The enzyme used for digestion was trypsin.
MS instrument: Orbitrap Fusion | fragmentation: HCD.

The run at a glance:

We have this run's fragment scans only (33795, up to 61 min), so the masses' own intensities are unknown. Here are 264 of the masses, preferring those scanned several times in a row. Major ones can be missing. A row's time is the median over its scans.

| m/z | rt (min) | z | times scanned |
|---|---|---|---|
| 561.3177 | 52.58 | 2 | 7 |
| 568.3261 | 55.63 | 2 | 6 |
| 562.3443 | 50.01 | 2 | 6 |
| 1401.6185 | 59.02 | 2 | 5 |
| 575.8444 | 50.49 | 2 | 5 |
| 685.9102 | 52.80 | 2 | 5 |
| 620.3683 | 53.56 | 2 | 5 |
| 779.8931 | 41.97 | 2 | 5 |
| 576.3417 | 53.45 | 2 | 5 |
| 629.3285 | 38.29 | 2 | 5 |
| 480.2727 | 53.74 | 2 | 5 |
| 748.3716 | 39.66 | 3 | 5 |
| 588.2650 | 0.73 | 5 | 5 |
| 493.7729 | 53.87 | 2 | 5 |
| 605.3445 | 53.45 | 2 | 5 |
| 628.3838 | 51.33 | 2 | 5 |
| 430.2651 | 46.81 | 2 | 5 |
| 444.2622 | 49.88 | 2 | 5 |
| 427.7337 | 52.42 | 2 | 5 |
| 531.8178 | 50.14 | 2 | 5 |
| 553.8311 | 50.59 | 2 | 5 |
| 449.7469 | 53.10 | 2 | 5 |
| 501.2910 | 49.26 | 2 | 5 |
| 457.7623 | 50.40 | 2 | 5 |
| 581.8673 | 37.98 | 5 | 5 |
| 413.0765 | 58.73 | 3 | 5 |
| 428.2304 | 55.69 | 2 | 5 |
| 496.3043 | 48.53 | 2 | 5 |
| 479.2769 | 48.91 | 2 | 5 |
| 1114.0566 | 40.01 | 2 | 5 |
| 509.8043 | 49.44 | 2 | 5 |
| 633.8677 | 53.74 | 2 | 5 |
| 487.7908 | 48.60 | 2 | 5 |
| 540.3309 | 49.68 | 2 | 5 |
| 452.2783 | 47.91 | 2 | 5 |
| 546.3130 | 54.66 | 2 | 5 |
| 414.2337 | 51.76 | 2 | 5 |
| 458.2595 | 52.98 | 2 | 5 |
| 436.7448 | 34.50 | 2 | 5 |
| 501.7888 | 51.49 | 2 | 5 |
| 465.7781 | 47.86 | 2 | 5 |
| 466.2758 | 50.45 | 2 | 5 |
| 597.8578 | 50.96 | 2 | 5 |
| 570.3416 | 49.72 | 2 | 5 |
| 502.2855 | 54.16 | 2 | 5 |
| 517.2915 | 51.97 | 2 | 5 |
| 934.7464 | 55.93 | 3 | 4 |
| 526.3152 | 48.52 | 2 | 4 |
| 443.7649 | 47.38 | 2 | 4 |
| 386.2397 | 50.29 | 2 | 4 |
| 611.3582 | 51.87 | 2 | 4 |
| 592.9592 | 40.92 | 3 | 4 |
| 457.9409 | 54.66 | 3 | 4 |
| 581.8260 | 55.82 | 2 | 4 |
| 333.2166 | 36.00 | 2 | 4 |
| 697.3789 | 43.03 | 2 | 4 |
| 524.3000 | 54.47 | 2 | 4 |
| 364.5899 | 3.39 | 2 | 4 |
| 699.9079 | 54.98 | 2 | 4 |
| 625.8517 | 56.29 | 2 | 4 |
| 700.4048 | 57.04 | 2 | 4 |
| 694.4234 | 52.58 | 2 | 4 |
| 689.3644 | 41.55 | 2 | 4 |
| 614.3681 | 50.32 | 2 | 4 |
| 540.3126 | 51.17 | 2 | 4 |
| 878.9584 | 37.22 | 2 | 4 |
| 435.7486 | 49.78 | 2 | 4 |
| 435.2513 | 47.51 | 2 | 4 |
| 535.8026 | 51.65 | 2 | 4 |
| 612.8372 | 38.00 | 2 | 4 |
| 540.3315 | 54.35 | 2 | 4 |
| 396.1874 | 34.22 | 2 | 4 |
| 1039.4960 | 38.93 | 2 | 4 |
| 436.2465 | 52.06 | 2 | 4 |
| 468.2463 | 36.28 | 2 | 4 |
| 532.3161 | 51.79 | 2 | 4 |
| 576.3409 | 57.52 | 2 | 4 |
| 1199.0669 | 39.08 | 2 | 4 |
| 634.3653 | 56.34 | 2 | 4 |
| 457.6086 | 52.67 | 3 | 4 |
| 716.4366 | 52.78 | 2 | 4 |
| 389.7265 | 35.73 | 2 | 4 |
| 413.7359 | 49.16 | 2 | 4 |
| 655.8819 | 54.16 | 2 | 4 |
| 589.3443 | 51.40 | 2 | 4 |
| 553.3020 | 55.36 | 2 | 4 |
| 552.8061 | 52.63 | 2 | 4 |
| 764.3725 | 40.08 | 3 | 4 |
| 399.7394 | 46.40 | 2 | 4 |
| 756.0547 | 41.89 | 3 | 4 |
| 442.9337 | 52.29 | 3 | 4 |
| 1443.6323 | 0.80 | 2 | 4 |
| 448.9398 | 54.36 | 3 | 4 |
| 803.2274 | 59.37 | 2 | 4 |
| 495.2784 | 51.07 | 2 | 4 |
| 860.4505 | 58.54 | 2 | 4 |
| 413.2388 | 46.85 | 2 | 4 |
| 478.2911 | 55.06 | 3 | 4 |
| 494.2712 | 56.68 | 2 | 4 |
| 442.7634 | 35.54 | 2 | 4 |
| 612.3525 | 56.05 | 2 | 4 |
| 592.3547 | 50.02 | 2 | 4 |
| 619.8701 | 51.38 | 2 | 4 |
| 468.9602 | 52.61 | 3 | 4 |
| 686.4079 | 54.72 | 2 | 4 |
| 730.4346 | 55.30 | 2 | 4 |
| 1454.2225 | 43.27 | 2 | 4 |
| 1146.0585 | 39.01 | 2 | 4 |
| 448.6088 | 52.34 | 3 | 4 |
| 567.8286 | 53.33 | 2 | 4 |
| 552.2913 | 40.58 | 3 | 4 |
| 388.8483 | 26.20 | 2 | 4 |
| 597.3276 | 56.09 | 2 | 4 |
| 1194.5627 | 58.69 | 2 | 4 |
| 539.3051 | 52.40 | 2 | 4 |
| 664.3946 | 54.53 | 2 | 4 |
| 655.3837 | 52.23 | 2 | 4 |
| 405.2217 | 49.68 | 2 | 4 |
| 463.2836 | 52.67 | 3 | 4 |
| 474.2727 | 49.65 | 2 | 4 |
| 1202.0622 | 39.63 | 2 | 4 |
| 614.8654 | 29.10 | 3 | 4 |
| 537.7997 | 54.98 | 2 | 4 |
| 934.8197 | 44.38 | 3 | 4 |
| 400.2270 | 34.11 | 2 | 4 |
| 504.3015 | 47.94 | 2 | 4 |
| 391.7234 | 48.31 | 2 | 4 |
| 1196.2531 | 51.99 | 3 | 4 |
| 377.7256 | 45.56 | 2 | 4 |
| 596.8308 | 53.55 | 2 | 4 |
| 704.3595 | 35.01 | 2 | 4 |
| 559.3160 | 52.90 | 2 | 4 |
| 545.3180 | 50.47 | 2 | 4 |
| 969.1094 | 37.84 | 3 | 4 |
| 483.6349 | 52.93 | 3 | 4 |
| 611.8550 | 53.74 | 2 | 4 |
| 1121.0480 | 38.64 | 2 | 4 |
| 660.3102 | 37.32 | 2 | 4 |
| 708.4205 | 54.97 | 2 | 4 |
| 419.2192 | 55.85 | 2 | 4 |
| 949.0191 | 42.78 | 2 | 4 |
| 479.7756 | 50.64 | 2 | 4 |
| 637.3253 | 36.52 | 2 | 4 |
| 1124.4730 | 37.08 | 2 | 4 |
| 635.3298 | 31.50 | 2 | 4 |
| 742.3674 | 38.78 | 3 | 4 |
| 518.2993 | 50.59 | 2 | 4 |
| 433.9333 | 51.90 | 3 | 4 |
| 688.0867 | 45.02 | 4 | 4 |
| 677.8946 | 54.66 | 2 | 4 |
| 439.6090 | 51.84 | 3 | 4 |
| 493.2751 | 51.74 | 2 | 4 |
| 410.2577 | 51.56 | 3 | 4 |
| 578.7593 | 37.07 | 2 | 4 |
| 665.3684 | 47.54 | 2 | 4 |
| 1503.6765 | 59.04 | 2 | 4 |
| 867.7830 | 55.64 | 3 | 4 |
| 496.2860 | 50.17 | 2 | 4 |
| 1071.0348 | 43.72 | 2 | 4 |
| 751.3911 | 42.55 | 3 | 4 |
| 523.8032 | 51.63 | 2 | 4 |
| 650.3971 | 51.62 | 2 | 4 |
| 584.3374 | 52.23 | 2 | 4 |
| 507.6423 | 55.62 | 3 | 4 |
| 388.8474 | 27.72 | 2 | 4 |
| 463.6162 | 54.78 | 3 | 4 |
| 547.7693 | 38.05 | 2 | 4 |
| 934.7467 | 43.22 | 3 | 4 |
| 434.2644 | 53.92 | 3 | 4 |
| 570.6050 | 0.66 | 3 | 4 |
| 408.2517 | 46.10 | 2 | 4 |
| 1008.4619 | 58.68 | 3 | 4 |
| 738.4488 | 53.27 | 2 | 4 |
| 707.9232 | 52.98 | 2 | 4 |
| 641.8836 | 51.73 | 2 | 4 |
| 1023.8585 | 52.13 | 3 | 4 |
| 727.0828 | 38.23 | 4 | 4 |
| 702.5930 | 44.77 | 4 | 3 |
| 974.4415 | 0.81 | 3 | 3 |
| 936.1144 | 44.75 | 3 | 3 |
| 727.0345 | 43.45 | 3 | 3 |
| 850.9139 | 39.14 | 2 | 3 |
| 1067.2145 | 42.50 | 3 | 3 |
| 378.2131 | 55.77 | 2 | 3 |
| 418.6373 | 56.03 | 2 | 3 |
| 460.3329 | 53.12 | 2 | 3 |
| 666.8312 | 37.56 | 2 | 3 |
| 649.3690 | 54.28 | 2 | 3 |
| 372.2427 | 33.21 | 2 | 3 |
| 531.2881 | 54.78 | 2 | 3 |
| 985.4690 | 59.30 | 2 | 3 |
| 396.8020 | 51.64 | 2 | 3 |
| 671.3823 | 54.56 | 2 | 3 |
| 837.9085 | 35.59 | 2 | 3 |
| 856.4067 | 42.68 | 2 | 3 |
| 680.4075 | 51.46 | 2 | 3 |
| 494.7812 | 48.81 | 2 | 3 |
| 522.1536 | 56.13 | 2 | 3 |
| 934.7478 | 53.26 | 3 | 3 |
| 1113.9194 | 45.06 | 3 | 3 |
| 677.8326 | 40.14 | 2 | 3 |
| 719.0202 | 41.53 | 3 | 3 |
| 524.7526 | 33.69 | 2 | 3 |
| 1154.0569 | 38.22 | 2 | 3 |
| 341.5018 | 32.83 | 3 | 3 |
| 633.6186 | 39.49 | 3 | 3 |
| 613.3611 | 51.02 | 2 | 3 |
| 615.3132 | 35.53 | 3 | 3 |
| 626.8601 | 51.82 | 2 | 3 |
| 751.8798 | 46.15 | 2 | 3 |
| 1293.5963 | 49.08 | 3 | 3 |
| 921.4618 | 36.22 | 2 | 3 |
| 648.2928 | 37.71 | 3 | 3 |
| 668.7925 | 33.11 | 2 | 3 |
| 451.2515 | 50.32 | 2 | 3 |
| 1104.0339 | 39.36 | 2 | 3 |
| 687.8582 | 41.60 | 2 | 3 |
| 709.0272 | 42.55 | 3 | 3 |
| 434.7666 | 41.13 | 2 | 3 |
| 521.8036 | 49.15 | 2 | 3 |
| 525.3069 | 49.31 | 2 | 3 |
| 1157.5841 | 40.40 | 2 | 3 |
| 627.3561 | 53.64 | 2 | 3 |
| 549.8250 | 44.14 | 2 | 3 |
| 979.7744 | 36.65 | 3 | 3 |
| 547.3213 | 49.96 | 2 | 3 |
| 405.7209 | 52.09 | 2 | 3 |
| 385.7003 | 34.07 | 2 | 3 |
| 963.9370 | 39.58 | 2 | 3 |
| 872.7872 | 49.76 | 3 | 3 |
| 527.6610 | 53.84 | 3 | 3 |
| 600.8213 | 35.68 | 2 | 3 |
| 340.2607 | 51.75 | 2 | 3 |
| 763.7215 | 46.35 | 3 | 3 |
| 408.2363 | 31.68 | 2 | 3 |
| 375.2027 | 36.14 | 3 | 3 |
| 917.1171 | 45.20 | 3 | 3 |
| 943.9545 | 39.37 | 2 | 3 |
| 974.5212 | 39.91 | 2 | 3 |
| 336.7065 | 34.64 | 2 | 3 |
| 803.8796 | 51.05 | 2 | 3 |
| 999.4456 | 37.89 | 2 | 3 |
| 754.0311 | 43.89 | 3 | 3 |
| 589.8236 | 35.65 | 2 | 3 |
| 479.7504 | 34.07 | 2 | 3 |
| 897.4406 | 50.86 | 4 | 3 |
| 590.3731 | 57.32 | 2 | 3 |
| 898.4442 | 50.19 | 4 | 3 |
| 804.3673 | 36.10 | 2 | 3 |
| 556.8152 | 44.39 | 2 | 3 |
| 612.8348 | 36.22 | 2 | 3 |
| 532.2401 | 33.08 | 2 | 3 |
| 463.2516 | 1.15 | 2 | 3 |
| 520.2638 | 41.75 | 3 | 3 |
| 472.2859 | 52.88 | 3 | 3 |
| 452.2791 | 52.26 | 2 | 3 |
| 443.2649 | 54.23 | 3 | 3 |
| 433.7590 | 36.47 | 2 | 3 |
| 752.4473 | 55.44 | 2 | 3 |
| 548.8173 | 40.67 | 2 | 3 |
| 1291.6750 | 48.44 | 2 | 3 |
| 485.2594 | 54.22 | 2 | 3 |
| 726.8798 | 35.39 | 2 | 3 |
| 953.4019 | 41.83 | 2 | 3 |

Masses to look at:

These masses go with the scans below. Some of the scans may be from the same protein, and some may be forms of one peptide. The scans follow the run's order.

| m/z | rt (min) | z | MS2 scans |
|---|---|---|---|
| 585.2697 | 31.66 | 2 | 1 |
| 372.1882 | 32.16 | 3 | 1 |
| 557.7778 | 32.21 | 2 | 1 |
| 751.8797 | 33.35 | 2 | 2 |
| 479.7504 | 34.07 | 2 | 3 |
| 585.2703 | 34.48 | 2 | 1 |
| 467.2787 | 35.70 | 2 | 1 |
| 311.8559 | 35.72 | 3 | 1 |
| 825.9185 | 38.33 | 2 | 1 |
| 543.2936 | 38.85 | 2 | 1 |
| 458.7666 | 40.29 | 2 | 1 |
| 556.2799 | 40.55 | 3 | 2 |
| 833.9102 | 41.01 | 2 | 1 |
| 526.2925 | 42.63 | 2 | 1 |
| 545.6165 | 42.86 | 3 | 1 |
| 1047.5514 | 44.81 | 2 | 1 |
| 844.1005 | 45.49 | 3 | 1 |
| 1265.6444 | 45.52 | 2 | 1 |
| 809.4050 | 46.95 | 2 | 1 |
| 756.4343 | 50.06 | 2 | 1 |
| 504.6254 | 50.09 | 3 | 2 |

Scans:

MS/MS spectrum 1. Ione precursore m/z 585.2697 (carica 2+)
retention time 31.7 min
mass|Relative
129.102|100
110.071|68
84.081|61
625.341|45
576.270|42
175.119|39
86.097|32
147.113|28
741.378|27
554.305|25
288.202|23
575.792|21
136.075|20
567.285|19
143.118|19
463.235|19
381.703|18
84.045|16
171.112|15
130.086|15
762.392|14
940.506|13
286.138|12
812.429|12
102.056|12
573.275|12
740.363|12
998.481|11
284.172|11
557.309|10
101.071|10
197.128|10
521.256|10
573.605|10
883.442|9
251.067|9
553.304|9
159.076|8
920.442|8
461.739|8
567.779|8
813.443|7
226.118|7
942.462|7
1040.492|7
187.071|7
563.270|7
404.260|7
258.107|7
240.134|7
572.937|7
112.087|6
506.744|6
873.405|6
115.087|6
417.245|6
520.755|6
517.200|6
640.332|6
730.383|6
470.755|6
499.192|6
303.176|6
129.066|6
Candidate: EDYHAHEIR
Confidence in the match: 99%
Peak annotations:
imm. E-H2O 84.045
imm. L/I 86.097
a1 102.056
imm. H 110.071
imm. R-NH3 112.087
imm. Y 136.075
y1 175.119
y2 288.202
y6 2+ 381.703
y3 417.245
y7 2+ 463.235
y8 2+ 520.755
y4 554.305
prec-H2O 2+ 576.270
y5 625.341
y6 762.392
y8 1040.492

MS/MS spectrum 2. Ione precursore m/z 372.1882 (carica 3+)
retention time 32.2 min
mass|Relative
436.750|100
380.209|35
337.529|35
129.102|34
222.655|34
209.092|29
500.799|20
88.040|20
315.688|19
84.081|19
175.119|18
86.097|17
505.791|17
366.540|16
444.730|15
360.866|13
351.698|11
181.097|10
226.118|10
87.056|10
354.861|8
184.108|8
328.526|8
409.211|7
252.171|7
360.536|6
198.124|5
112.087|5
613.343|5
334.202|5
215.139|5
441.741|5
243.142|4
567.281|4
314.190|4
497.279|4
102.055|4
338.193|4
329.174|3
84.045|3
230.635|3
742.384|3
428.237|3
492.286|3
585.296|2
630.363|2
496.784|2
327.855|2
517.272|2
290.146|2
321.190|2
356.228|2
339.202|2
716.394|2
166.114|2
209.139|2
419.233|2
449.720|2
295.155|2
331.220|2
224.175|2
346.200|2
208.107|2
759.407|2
Candidate: EPADLEERR
Confidence in the match: 99%
Peak annotations:
imm. E-H2O 84.045
imm. L/I 86.097
imm. D 88.040
a1 102.055
imm. R-NH3 112.087
y2 2+ 166.114
y1 175.119
b2-H2O 209.092
y3 2+ 230.635
y4 2+ 295.155
y2-NH3 314.190
y8 3+ 329.174
y2 331.220
y5 2+ 351.698
y6 2+ 409.211
y7 2+ 444.730

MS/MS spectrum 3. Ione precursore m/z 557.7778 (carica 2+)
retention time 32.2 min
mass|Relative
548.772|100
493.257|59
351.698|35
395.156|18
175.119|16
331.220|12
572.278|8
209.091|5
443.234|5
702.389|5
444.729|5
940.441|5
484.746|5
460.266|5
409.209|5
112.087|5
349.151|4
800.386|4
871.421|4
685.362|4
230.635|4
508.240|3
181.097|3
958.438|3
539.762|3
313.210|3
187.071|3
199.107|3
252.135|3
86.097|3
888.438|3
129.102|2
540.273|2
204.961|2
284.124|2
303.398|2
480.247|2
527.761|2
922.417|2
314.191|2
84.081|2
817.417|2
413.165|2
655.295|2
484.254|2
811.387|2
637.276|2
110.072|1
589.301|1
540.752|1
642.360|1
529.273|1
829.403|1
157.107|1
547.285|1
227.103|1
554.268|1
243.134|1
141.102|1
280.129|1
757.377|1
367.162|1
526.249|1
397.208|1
Same neutral mass as scan 2, in a different charge state and at about the same time. Shared peaks include scan 2's y1, y2, y5 2+, y6 2+ and y7 2+.
Candidate: EPADLEERR
Confidence in the match: 99%
Peak annotations:
imm. L/I 86.097
imm. R-NH3 112.087
y1-H2O 157.107
y1 175.119
AD internal 187.071
a2 199.107
b2-H2O 209.091
b2 227.103
LE internal 243.134
b3-H2O 280.129
PAD internal 284.124
y2-H2O 313.210
y2-NH3 314.191
y2 331.220
y5 2+ 351.698
b4-H2O 395.156
PADL internal 397.208
y6 2+ 409.209
b4 413.165
y3-NH3 443.234
y7 2+ 444.729
y3 460.266
y8-H2O 2+ 484.254
y8-NH3 2+ 484.746
y8 2+ 493.257
b5-H2O 508.240
b5 526.249
prec-H2O 2+ 548.772
y4-NH3 572.278
y4 589.301
b6-H2O 637.276
b6 655.295
y5-NH3 685.362
y5 702.389
y6-NH3 800.386
y6 817.417
y7-NH3 871.421
b8-H2O 922.417
b8 940.441

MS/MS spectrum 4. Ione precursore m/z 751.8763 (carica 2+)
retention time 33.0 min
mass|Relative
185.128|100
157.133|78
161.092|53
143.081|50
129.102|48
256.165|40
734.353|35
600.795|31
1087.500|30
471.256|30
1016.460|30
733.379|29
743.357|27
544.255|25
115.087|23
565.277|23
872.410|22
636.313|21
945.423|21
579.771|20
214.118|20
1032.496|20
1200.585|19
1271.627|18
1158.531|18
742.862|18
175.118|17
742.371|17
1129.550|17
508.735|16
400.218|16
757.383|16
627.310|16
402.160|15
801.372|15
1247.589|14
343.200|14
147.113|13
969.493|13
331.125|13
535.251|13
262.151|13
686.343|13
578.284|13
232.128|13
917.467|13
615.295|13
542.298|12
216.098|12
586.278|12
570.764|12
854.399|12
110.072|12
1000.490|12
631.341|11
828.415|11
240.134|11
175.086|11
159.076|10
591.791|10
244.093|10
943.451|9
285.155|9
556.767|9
Candidate: ALASQDGTQKEAAAAA
Confidence in the match: 99%
Peak annotations:
y2-H2O 143.081
a2 157.133
AS internal 159.076
y2 161.092
b2 185.128
y3-H2O 214.118
SQ internal 216.098
y3 232.128
QD internal 244.093
b3 256.165
y4-H2O 285.155
SQD internal 331.125
b4 343.200
LASQ internal 400.218
ASQD internal 402.160
b5 471.256
b11-NH3 2+ 556.767
b11 2+ 565.277
b6 586.278
b12-H2O 2+ 591.791
b12 2+ 600.795
y13-H2O 2+ 615.295
b13-H2O 2+ 627.310
y7 631.341
b13 2+ 636.313
y8-NH3 742.371
prec-H2O 2+ 742.862
prec-NH3 2+ 743.357
b9-H2O 854.399
b9 872.410
y10 917.467
y11 1032.496
b11 1129.550
b12 1200.585
y13 1247.589
b13 1271.627

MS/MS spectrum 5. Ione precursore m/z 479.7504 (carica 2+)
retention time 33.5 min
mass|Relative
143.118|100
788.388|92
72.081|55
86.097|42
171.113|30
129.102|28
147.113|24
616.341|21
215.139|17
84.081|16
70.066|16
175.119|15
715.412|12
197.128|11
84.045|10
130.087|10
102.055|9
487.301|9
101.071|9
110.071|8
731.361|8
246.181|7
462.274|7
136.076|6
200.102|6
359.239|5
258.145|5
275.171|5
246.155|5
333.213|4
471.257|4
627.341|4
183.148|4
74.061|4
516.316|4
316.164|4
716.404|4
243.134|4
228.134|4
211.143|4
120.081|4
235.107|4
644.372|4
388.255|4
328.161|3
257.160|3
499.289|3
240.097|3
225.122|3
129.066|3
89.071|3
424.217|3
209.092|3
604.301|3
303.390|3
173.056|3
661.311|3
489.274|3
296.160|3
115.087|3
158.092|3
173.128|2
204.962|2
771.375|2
Candidate: AVGDEQLAR
Confidence in the match: 99%
Peak annotations:
imm. V 72.081
imm. E-H2O 84.045
imm. L/I 86.097
imm. Q 101.071
imm. E 102.055
a2 143.118
y1-NH3 158.092
b2 171.113
GD internal 173.056
y1 175.119
b3 228.134
y2 246.155
y3 359.239
y4 487.301
y5 616.341
y6 731.361
y7 788.388

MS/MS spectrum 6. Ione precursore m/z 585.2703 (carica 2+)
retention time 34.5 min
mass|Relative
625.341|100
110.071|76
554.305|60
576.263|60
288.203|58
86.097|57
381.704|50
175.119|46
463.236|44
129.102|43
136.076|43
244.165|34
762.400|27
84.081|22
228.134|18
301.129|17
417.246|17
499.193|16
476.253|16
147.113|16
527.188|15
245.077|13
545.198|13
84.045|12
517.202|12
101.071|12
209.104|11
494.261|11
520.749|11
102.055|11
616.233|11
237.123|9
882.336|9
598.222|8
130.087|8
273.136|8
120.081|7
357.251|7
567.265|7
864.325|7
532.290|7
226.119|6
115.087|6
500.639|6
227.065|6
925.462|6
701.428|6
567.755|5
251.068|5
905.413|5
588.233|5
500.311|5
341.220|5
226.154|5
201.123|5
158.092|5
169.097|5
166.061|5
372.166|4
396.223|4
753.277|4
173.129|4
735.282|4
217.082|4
The same precursor as scan 1, but 3 min later. The peaks in common include scan 1's y2, y3, y4, y5, y6, y6 2+, y7 2+ and y8 2+.
Candidate: EDYHAHEIR
Confidence in the match: 99%
Peak annotations:
imm. E-H2O 84.045
imm. L/I 86.097
a1 102.055
imm. H 110.071
imm. Y 136.076
y1-NH3 158.092
y1 175.119
HA internal 209.104
a2 217.082
b2-H2O 227.065
b2 245.077
YH-CO internal 273.136
y2 288.203
YH internal 301.129
YHA internal 372.166
y6 2+ 381.704
y3 417.246
y7 2+ 463.236
a4 517.202
y8 2+ 520.749
b4-H2O 527.188
b4 545.198
y4 554.305
prec-H2O 2+ 576.263
b5-H2O 598.222
b5 616.233
y5 625.341
b6-H2O 735.282
y6 762.400
b7-H2O 864.325
b7 882.336
y7 925.462

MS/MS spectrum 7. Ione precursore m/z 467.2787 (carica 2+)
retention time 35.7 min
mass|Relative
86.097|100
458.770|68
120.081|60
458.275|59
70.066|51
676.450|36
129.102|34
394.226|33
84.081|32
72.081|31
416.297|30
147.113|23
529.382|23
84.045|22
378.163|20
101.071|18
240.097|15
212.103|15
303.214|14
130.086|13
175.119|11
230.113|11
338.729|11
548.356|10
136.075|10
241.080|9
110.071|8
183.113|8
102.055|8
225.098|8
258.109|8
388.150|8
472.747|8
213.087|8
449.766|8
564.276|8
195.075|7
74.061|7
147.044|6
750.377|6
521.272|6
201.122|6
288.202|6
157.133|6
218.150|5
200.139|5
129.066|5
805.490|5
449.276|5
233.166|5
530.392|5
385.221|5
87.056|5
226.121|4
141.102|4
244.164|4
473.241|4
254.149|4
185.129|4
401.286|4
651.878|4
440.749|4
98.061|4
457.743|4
Candidate: QEFLLRK
Confidence in the match: 99%
Peak annotations:
imm. E-H2O 84.045
imm. K-NH3 84.081
imm. L/I 86.097
a1 101.071
imm. E 102.055
imm. F 120.081
y1-H2O 129.102
y1-NH3 130.086
y1 147.113
a2 230.113
b2-H2O 240.097
b2-NH3 241.080
b2 258.109
y2 303.214
y5 2+ 338.729
b6-H2O 2+ 385.221
b3-NH3 388.150
b6 2+ 394.226
y3 416.297
prec-H2O 2+ 458.275
prec-NH3 2+ 458.770
y4 529.382
y5 676.450
y6 805.490

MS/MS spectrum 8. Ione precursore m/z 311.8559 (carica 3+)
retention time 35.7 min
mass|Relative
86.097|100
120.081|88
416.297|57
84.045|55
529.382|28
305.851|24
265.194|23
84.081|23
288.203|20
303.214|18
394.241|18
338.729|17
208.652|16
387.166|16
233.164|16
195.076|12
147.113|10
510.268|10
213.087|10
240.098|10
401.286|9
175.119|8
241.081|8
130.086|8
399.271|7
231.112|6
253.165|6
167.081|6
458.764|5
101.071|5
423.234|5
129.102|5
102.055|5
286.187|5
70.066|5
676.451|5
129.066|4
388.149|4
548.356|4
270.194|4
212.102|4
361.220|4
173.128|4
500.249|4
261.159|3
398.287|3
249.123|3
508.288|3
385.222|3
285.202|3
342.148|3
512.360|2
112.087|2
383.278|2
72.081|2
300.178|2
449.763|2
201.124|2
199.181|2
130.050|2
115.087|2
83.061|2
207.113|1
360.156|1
The same neutral mass as scan 7, at another charge and at about the same time. The peaks in common include that scan's y1, y2, y3, y4, y5 and y5 2+.
Candidate: QEFLLRK
Confidence in the match: 99%
Peak annotations:
imm. E-H2O 84.045
imm. K-NH3 84.081
imm. L/I 86.097
a1 101.071
imm. E 102.055
imm. R-NH3 112.087
imm. F 120.081
y1-H2O 129.102
y1-NH3 130.086
y1 147.113
y3 2+ 208.652
FL-CO internal 233.164
b2-H2O 240.098
b2-NH3 241.081
FL internal 261.159
y4 2+ 265.194
LR internal 270.194
y2-H2O 285.202
y2-NH3 286.187
y2 303.214
prec-H2O 3+ 305.851
y5 2+ 338.729
LLR internal 383.278
b6-H2O 2+ 385.222
b3-H2O 387.166
b3-NH3 388.149
y6-H2O 2+ 394.241
y3-H2O 398.287
y3-NH3 399.271
y3 416.297
b4-H2O 500.249
y4-NH3 512.360
y4 529.382
y5 676.451

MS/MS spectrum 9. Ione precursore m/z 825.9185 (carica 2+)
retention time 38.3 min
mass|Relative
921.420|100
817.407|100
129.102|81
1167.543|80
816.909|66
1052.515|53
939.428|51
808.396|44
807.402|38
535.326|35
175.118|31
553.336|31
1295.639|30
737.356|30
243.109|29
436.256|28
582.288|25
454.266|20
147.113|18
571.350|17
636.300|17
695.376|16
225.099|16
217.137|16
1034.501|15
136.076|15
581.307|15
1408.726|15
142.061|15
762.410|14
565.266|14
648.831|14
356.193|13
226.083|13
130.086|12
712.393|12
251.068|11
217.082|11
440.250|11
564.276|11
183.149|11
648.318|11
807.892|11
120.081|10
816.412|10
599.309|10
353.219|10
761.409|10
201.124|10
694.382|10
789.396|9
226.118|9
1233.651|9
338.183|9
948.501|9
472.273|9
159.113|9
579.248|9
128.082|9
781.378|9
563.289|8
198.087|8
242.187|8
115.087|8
Candidate: QNLKDLW(+15.99)TAFNER
Confidence in the match: 90%
Peak annotations:
imm. F 120.081
y1 175.118
b2-H2O 225.099
b2-NH3 226.083
LK internal 242.187
b2 243.109
b3-H2O 338.183
b3 356.193
y4 565.266
b5-H2O 581.307
b5-NH3 582.288
b5 599.309
y5 636.300
y10 2+ 648.318
b6-H2O 694.382
b6-NH3 695.376
b6 712.393
y6 737.356
prec-H2O 2+ 816.909
prec-NH3 2+ 817.407
y7-H2O 921.420
y7 939.428
y8-H2O 1034.501
y8 1052.515
y9 1167.543
y10 1295.639
y11 1408.726

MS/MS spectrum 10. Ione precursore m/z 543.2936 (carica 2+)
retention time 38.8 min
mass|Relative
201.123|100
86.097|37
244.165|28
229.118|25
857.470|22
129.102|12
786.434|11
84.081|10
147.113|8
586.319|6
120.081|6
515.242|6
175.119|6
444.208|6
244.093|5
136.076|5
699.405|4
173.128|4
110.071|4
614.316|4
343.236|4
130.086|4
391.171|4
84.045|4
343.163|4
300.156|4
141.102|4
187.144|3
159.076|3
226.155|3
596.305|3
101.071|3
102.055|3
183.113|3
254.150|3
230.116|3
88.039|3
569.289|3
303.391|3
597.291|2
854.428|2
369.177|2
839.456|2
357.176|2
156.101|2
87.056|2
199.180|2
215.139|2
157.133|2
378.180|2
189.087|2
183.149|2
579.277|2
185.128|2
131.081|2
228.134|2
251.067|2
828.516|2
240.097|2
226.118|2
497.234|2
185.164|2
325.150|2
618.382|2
Candidate: DIASLNEVPK
Confidence in the match: 99%
Peak annotations:
imm. E-H2O 84.045
imm. K-NH3 84.081
imm. L/I 86.097
imm. N 87.056
a1 88.039
imm. E 102.055
y1-H2O 129.102
y1-NH3 130.086
AS-CO internal 131.081
y1 147.113
IA-CO internal 157.133
AS internal 159.076
IA internal 185.128
a2 201.123
y2-H2O 226.155
LN internal 228.134
b2 229.118
NE internal 244.093
y2 244.165
b3 300.156
NEV-H2O internal 325.150
NEV internal 343.163
y3 343.236
LNE internal 357.176
b4-H2O 369.177
SLNE internal 444.208
y5-NH3 569.289
y5 586.319
b6-H2O 596.305
b6-NH3 597.291
b6 614.316
y6 699.405
y7 786.434
y8-H2O 839.456
y8 857.470

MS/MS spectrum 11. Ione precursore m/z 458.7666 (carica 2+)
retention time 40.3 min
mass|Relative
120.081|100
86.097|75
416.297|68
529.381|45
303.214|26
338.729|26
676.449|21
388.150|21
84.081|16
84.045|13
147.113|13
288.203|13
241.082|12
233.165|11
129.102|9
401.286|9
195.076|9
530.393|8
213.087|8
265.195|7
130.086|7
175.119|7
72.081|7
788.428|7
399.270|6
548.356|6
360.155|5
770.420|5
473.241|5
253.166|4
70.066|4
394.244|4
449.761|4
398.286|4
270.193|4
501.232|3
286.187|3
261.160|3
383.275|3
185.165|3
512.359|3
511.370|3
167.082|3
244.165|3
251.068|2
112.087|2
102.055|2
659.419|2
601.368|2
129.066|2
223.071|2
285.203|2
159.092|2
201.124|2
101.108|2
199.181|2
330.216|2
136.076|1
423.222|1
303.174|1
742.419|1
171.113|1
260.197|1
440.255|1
Relative to scan 7, the neutral mass is about 17.02 Da lighter. Recurring here: scan 7's y1, y2, y3, y4, y5 and y5 2+. Shifted by that mass: that scan's b2 to 241.082.
Candidate: (-17.03)-QEFLLRK
Confidence in the match: 99%
Peak annotations:
a1 84.045
imm. K-NH3 84.081
imm. L/I 86.097
imm. K 101.108
imm. E 102.055
imm. R-NH3 112.087
imm. F 120.081
y1-H2O 129.102
y1-NH3 130.086
y1 147.113
a2 213.087
b2-H2O 223.071
FL-CO internal 233.165
b2 241.082
FL internal 261.160
y4 2+ 265.195
LR internal 270.193
y2-H2O 285.203
y2-NH3 286.187
y2 303.214
y5-NH3 2+ 330.216
y5 2+ 338.729
a3 360.155
LLR internal 383.275
b3 388.150
y6-H2O 2+ 394.244
y3-H2O 398.286
y3-NH3 399.270
y3 416.297
prec-H2O 2+ 449.761
a4 473.241
b4 501.232
y4-H2O 511.370
y4-NH3 512.359
y4 529.381
y5-NH3 659.419
y5 676.449
a6 742.419
b6 770.420

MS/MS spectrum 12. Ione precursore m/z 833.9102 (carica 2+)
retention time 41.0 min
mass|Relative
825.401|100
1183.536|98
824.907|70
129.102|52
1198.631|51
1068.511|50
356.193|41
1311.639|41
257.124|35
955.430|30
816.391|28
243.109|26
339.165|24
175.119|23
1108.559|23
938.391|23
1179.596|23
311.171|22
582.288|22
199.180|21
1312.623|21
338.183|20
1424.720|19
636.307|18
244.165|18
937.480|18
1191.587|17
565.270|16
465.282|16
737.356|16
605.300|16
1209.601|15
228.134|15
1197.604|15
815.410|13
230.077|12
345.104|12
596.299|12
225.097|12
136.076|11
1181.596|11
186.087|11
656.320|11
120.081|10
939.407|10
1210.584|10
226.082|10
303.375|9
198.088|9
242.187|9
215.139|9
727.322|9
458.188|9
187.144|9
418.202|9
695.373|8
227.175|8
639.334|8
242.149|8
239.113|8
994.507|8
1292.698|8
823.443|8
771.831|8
Compared with scan 9, this peptide measures about 15.98 Da heavier. Shared peaks include that scan's b2, b3, y1, y4, y5 and y6. Moved by the same mass, divided by the ion's charge: that scan's y7 to 955.430, y8 to 1068.511, y9 to 1183.536, y10 to 1311.639, y10 2+ to 656.320.
Candidate: QNLKDLW(+31.99)TAFNER
Confidence in the match: 90%
Peak annotations:
imm. F 120.081
y1 175.119
b2-H2O 225.097
b2-NH3 226.082
NL internal 228.134
LK internal 242.187
b2 243.109
b3-H2O 338.183
b3-NH3 339.165
b3 356.193
y3 418.202
y4 565.270
b5-NH3 582.288
y5 636.307
y10 2+ 656.320
b6-NH3 695.373
y6 737.356
prec-H2O 2+ 824.907
prec-NH3 2+ 825.401
y7-NH3 938.391
y7 955.430
y8 1068.511
y9 1183.536
y10 1311.639
y11 1424.720

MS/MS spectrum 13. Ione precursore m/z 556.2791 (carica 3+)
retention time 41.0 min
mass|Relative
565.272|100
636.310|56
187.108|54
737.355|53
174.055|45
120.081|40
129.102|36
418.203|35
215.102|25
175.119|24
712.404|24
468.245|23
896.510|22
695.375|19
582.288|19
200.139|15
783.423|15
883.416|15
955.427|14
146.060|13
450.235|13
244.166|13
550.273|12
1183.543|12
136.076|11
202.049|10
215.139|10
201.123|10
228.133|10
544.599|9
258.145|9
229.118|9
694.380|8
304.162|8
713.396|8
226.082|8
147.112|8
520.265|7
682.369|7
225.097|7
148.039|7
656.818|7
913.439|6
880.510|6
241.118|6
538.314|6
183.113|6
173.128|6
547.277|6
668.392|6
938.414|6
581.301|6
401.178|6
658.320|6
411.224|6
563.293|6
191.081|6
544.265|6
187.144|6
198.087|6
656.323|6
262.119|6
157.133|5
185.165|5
Same neutral mass as scan 12, in a different charge state and at about the same time. Shared peaks include that scan's y1, y3, y4, y5, y6, y7, y9 and y10 2+.
Candidate: QNLKDLW(+31.99)TAFNER
Confidence in the match: 90%
Peak annotations:
imm. F 120.081
y1 175.119
NL-CO internal 200.139
DL-CO internal 201.123
b2-H2O 225.097
b2-NH3 226.082
NL internal 228.133
DL internal 229.118
FN internal 262.119
y2 304.162
y3-NH3 401.178
y3 418.203
prec-H2O 3+ 550.273
y4 565.272
b5-H2O 581.301
b5-NH3 582.288
y5 636.310
y10 2+ 656.323
b6-H2O 694.380
b6-NH3 695.375
b6 712.404
y6 737.355
b7-NH3 913.439
y7-NH3 938.414
y7 955.427
y9 1183.543

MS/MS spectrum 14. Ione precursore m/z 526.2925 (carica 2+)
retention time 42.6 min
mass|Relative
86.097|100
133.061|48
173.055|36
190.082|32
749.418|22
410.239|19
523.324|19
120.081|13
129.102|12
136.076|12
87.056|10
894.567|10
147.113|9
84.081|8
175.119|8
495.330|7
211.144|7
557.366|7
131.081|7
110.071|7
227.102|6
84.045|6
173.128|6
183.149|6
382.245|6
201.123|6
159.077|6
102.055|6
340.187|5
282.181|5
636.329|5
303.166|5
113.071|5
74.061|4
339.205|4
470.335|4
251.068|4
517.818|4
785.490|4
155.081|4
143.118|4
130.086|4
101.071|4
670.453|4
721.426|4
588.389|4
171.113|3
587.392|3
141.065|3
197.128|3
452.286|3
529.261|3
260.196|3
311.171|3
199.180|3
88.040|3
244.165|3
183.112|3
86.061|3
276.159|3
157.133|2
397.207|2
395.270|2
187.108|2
Candidate: IPLAGAPEIGN
Confidence in the match: 99%
Peak annotations:
imm. E-H2O 84.045
imm. L/I 86.097
imm. N 87.056
imm. E 102.055
y1 133.061
IG-CO internal 143.118
IG internal 171.113
y2-NH3 173.055
a2 183.149
y2 190.082
b2 211.144
PE internal 227.102
PLA internal 282.181
y3 303.166
PLAG internal 339.205
PEI internal 340.187
PEIG internal 397.207
PLAGA internal 410.239
b5 452.286
a6 495.330
b6 523.324
y5 529.261
a8 721.426
b8 749.418

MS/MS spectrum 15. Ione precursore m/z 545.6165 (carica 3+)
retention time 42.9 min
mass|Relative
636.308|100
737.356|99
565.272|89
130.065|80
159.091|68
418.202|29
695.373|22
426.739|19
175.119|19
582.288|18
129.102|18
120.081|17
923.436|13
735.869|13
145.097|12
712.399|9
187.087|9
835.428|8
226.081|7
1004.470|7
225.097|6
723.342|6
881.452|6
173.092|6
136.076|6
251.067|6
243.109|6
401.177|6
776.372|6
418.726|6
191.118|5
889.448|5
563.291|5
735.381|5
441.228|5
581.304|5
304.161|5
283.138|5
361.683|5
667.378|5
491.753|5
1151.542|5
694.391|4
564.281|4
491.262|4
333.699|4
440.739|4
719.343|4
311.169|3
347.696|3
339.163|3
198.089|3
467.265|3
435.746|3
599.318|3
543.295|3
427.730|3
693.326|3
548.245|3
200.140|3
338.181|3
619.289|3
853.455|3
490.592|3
Compared with scan 9, the neutral mass is about 15.99 Da lighter. Shared peaks include scan 9's b2, b5, b6, y1, y4, y5 and y6. Moved by the same mass: scan 9's y7 to 923.436, y9 to 1151.542.
Candidate: QNLKDLWTAFNER
Confidence in the match: 99%
Peak annotations:
imm. F 120.081
TA-CO internal 145.097
imm. W 159.091
TA internal 173.092
y1 175.119
b2-H2O 225.097
b2-NH3 226.081
b2 243.109
y4 2+ 283.138
y2 304.161
b3-H2O 338.181
b3-NH3 339.163
b6-H2O 2+ 347.696
y3-NH3 401.177
y3 418.202
b7-H2O 2+ 440.739
b7-NH3 2+ 441.228
b4-NH3 467.265
b8-H2O 2+ 491.262
b8-NH3 2+ 491.753
KDLW internal 543.295
y4-NH3 548.245
y4 565.272
b5-H2O 581.304
b5-NH3 582.288
b5 599.318
y5-NH3 619.289
y5 636.308
b6-H2O 694.391
b6-NH3 695.373
b6 712.399
y6-H2O 719.343
y6 737.356
b7-NH3 881.452
y7 923.436
y9 1151.542

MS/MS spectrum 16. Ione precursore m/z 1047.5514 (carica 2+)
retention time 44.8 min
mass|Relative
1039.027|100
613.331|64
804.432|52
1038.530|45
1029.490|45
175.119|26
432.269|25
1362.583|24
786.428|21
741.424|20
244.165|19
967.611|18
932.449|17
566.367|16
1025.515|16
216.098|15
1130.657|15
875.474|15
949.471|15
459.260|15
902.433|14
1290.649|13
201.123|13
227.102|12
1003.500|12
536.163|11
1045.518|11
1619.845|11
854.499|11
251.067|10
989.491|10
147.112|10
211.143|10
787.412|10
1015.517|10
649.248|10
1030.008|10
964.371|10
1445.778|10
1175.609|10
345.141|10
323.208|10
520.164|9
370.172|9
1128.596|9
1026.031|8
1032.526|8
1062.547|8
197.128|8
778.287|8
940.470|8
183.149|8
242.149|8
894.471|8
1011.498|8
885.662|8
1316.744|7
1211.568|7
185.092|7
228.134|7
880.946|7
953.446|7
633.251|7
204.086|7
Candidate: NTELSYQLLLDSIGDRTR
Confidence in the match: 90%
Peak annotations:
y1 175.119
LS internal 201.123
b2 216.098
QL internal 242.149
b3 345.141
y3 432.269
y7-H2O 786.428
y7-NH3 787.412
y7 804.432
y15 2+ 875.474
y8-NH3 902.433
b8-NH3 932.449
b8 949.471
y9-NH3 1015.517
y9 1032.526
prec-H2O 2+ 1038.530
prec-NH3 2+ 1039.027
b9-NH3 1045.518
b9 1062.547
y10-NH3 1128.596
b10 1175.609
b11 1290.649
y14-NH3 1619.845

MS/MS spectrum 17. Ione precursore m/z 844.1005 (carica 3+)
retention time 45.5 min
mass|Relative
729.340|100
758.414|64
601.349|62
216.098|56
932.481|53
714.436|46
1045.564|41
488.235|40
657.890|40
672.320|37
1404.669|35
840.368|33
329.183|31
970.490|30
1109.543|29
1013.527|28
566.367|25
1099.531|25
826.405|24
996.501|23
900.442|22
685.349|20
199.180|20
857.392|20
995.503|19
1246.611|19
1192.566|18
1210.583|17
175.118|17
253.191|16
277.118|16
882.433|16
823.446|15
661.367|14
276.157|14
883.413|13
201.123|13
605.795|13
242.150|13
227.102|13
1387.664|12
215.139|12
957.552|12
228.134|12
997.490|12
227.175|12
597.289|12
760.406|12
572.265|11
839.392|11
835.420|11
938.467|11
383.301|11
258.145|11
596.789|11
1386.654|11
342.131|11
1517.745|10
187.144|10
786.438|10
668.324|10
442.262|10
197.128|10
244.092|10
Candidate: SQLLNESQIIGTFELQGPSPDEK
Confidence in the match: 99%
Peak annotations:
LL-CO internal 199.180
b2 216.098
LL internal 227.175
LN internal 228.134
QL internal 242.150
NE internal 244.092
y2-H2O 258.145
y2 276.157
FE internal 277.118
b3 329.183
PDE internal 342.131
b4 442.262
y4 488.235
b6-NH3 668.324
y6 672.320
b6 685.349
y7 729.340
y8-H2O 839.392
y8-NH3 840.368
y8 857.392
b8-H2O 882.433
b8-NH3 883.413
b8 900.442
y9 970.490
b9-H2O 995.503
b9-NH3 996.501
b9 1013.527
y10 1099.531
y11 1246.611
y13-H2O 1386.654
y13-NH3 1387.664
y13 1404.669
y14 1517.745

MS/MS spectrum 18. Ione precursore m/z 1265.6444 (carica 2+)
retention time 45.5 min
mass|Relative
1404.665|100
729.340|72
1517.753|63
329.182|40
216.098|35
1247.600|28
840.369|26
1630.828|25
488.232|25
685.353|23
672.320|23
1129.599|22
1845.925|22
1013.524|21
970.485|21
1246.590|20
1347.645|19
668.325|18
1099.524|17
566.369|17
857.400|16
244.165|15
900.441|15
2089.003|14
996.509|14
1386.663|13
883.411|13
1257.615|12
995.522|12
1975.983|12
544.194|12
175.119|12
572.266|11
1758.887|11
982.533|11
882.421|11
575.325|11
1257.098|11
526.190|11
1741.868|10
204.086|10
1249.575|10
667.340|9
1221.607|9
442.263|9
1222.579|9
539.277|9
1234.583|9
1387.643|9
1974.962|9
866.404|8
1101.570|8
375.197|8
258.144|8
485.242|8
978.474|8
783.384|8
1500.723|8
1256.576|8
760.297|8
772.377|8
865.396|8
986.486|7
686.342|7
Same neutral mass as scan 17, at another charge and at about the same time. Recurring here: scan 17's y6, y7, y8, y9, y10, y11, y13 and y14.
Candidate: SQLLNESQIIGTFELQGPSPDEK
Confidence in the match: 99%
Peak annotations:
b2 216.098
y2-H2O 258.144
b3 329.182
b4 442.263
y4 488.232
b5-NH3 539.277
b6-H2O 667.340
b6-NH3 668.325
y6 672.320
b6 685.353
y7 729.340
b7 772.377
y8-NH3 840.369
y8 857.400
b8-H2O 882.421
b8-NH3 883.411
b8 900.441
y9 970.485
b9-H2O 995.522
b9-NH3 996.509
b9 1013.524
y10 1099.524
y11 1246.590
y11 M+1 1247.600
y12 1347.645
y13-H2O 1386.663
y13-NH3 1387.643
y13 1404.665
y14-NH3 1500.723
y14 1517.753
y15 1630.828
y16-NH3 1741.868
y16 1758.887
y17 1845.925
y18 1974.962
y18 M+1 1975.983
y19 2089.003

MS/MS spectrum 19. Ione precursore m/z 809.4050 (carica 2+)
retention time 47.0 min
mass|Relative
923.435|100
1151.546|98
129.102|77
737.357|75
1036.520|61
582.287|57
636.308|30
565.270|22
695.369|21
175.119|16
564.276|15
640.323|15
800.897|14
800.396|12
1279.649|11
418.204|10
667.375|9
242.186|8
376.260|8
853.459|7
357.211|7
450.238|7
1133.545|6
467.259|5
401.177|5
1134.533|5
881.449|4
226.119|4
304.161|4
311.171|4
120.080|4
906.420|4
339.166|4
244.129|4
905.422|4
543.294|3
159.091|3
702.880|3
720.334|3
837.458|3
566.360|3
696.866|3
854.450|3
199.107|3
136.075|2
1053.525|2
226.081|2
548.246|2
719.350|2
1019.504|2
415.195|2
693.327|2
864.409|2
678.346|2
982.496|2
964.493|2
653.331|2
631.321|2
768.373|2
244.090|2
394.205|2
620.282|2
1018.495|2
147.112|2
Against scan 15, the neutral mass is about 17.03 Da lighter. The peaks in common include that scan's y1, y2, y3, y4, y5, y6, y7 and y9. Shifted by that mass: scan 15's b2 to 226.081, b5 to 582.287, b6 to 695.369.
Candidate: (-17.03)-QNLKDLWTAFNER
Confidence in the match: 99%
Peak annotations:
imm. F 120.080
imm. W 159.091
y1 175.119
b2 226.081
LK internal 242.186
NE internal 244.090
KD internal 244.129
y2 304.161
a3 311.171
b3 339.166
LKD internal 357.211
y3-NH3 401.177
DLW internal 415.195
y3 418.204
b4-NH3 450.238
b4 467.259
KDLW internal 543.294
y4-NH3 548.246
b5-H2O 564.276
y4 565.270
b5 582.287
y10-H2O 2+ 631.321
y5 636.308
y10 2+ 640.323
a6 667.375
b6-NH3 678.346
b6 695.369
y11 2+ 696.866
y6-H2O 719.350
y6-NH3 720.334
y6 737.357
prec-H2O 2+ 800.396
prec-NH3 2+ 800.897
a7 853.459
b7 881.449
y7-H2O 905.422
y7-H2O M+1 906.420
y7 923.435
b8-H2O 964.493
b8 982.496
y8 1036.520
b9 1053.525
y9-H2O 1133.545
y9 1151.546
y10 1279.649

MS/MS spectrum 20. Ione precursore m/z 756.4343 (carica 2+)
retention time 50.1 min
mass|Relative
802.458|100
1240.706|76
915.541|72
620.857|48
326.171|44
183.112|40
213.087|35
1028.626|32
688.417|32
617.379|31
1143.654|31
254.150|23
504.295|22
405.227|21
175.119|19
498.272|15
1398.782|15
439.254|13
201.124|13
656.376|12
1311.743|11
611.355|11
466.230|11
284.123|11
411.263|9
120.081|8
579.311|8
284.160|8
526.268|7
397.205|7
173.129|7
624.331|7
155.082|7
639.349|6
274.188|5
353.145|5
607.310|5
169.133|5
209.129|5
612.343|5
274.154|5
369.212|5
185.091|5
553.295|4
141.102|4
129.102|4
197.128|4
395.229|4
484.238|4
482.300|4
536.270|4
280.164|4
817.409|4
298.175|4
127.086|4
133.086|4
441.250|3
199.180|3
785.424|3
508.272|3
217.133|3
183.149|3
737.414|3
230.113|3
Candidate: ISAPDLLNALVMVR
Confidence in the match: 99%
Peak annotations:
a2 173.129
y1 175.119
b2-H2O 183.112
PD-CO internal 185.091
b2 201.124
PD internal 213.087
b3-H2O 254.150
y2 274.188
APD internal 284.123
PDL internal 326.171
b4 369.212
APDL internal 397.205
y3 405.227
PDLL internal 439.254
b5-H2O 466.230
b5 484.238
y4 504.295
PDLLN internal 553.295
b6-H2O 579.311
y11-NH3 2+ 612.343
y5 617.379
y11 2+ 620.857
PDLLNA internal 624.331
y12 2+ 656.376
y6 688.417
y7-NH3 785.424
y7 802.458
y8 915.541
y9 1028.626
y10 1143.654
y11 1240.706
y12 1311.743
y13 1398.782

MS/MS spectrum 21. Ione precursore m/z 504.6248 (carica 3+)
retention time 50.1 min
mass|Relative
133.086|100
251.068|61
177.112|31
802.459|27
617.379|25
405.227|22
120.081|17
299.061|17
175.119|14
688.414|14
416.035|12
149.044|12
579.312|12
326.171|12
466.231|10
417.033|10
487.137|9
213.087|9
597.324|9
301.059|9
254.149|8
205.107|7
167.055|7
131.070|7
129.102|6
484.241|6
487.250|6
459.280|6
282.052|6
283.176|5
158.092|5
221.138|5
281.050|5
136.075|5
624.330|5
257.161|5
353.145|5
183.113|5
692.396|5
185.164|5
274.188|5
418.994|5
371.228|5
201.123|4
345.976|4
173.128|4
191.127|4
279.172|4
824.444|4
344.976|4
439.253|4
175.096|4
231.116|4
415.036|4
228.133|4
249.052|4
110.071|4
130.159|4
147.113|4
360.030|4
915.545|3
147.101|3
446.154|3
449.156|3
The same neutral mass as scan 20, in a different charge state and at about the same time. Recurring here: scan 20's b5, y1, y2, y3, y5, y6, y7 and y8.
Candidate: ISAPDLLNALVMVR
Confidence in the match: 99%
Peak annotations:
y1-NH3 158.092
a2 173.128
y1 175.119
b2-H2O 183.113
b2 201.123
b3-H2O 254.149
y2-NH3 257.161
y2 274.188
PDL internal 326.171
y3 405.227
PDLL internal 439.253
b5-H2O 466.231
b5 484.241
b6-H2O 579.312
b6 597.324
y5 617.379
PDLLNA internal 624.330
y6 688.414
b7-H2O 692.396
y7 802.459
b8 824.444
y8 915.545

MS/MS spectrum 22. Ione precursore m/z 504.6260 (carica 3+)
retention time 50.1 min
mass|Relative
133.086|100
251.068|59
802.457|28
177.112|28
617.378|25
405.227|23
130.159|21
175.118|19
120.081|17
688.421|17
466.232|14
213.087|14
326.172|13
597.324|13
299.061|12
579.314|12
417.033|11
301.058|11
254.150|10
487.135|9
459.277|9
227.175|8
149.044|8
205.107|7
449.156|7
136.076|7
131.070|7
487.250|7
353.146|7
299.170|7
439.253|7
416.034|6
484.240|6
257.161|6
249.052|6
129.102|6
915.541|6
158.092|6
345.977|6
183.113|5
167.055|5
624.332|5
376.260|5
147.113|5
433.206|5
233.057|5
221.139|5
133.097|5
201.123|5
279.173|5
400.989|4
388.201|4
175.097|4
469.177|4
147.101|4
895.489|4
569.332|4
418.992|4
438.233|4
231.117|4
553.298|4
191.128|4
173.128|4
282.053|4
Same neutral mass as scan 20, in a different charge state and at about the same time. Recurring here: scan 20's b2, b5, y1, y3, y5, y6, y7 and y8.
Candidate: ISAPDLLNALVMVR
Confidence in the match: 99%
Peak annotations:
y1-NH3 158.092
a2 173.128
y1 175.118
b2-H2O 183.113
b2 201.123
b3-H2O 254.150
y2-NH3 257.161
LNA internal 299.170
PDL internal 326.172
y3-NH3 388.201
y3 405.227
PDLL internal 439.253
b5-H2O 466.232
b5 484.240
PDLLN internal 553.298
a6 569.332
b6-H2O 579.314
b6 597.324
y5 617.378
PDLLNA internal 624.332
y6 688.421
y7 802.457
b9 895.489
y8 915.541

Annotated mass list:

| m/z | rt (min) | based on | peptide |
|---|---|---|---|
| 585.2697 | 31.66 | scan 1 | EDYHAHEIR |
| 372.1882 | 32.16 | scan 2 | EPADLEERR |
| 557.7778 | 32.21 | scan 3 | EPADLEERR |
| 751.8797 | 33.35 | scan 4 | ALASQDGTQKEAAAAA |
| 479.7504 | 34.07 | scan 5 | AVGDEQLAR |
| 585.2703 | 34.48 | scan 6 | EDYHAHEIR |
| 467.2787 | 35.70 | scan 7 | QEFLLRK |
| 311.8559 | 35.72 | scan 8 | QEFLLRK |
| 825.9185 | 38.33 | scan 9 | QNLKDLW(+15.99)TAFNER |
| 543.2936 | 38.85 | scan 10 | DIASLNEVPK |
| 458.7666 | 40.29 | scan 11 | (-17.03)-QEFLLRK |
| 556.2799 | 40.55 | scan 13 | QNLKDLW(+31.99)TAFNER |
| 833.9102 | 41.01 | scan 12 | QNLKDLW(+31.99)TAFNER |
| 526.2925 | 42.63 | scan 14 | IPLAGAPEIGN |
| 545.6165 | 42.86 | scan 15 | QNLKDLWTAFNER |
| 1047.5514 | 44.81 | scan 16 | NTELSYQLLLDSIGDRTR |
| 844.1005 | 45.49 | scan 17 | SQLLNESQIIGTFELQGPSPDEK |
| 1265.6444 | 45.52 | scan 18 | SQLLNESQIIGTFELQGPSPDEK |
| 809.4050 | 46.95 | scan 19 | (-17.03)-QNLKDLWTAFNER |
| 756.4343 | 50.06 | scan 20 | ISAPDLLNALVMVR |
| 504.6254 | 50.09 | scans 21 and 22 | ISAPDLLNALVMVR |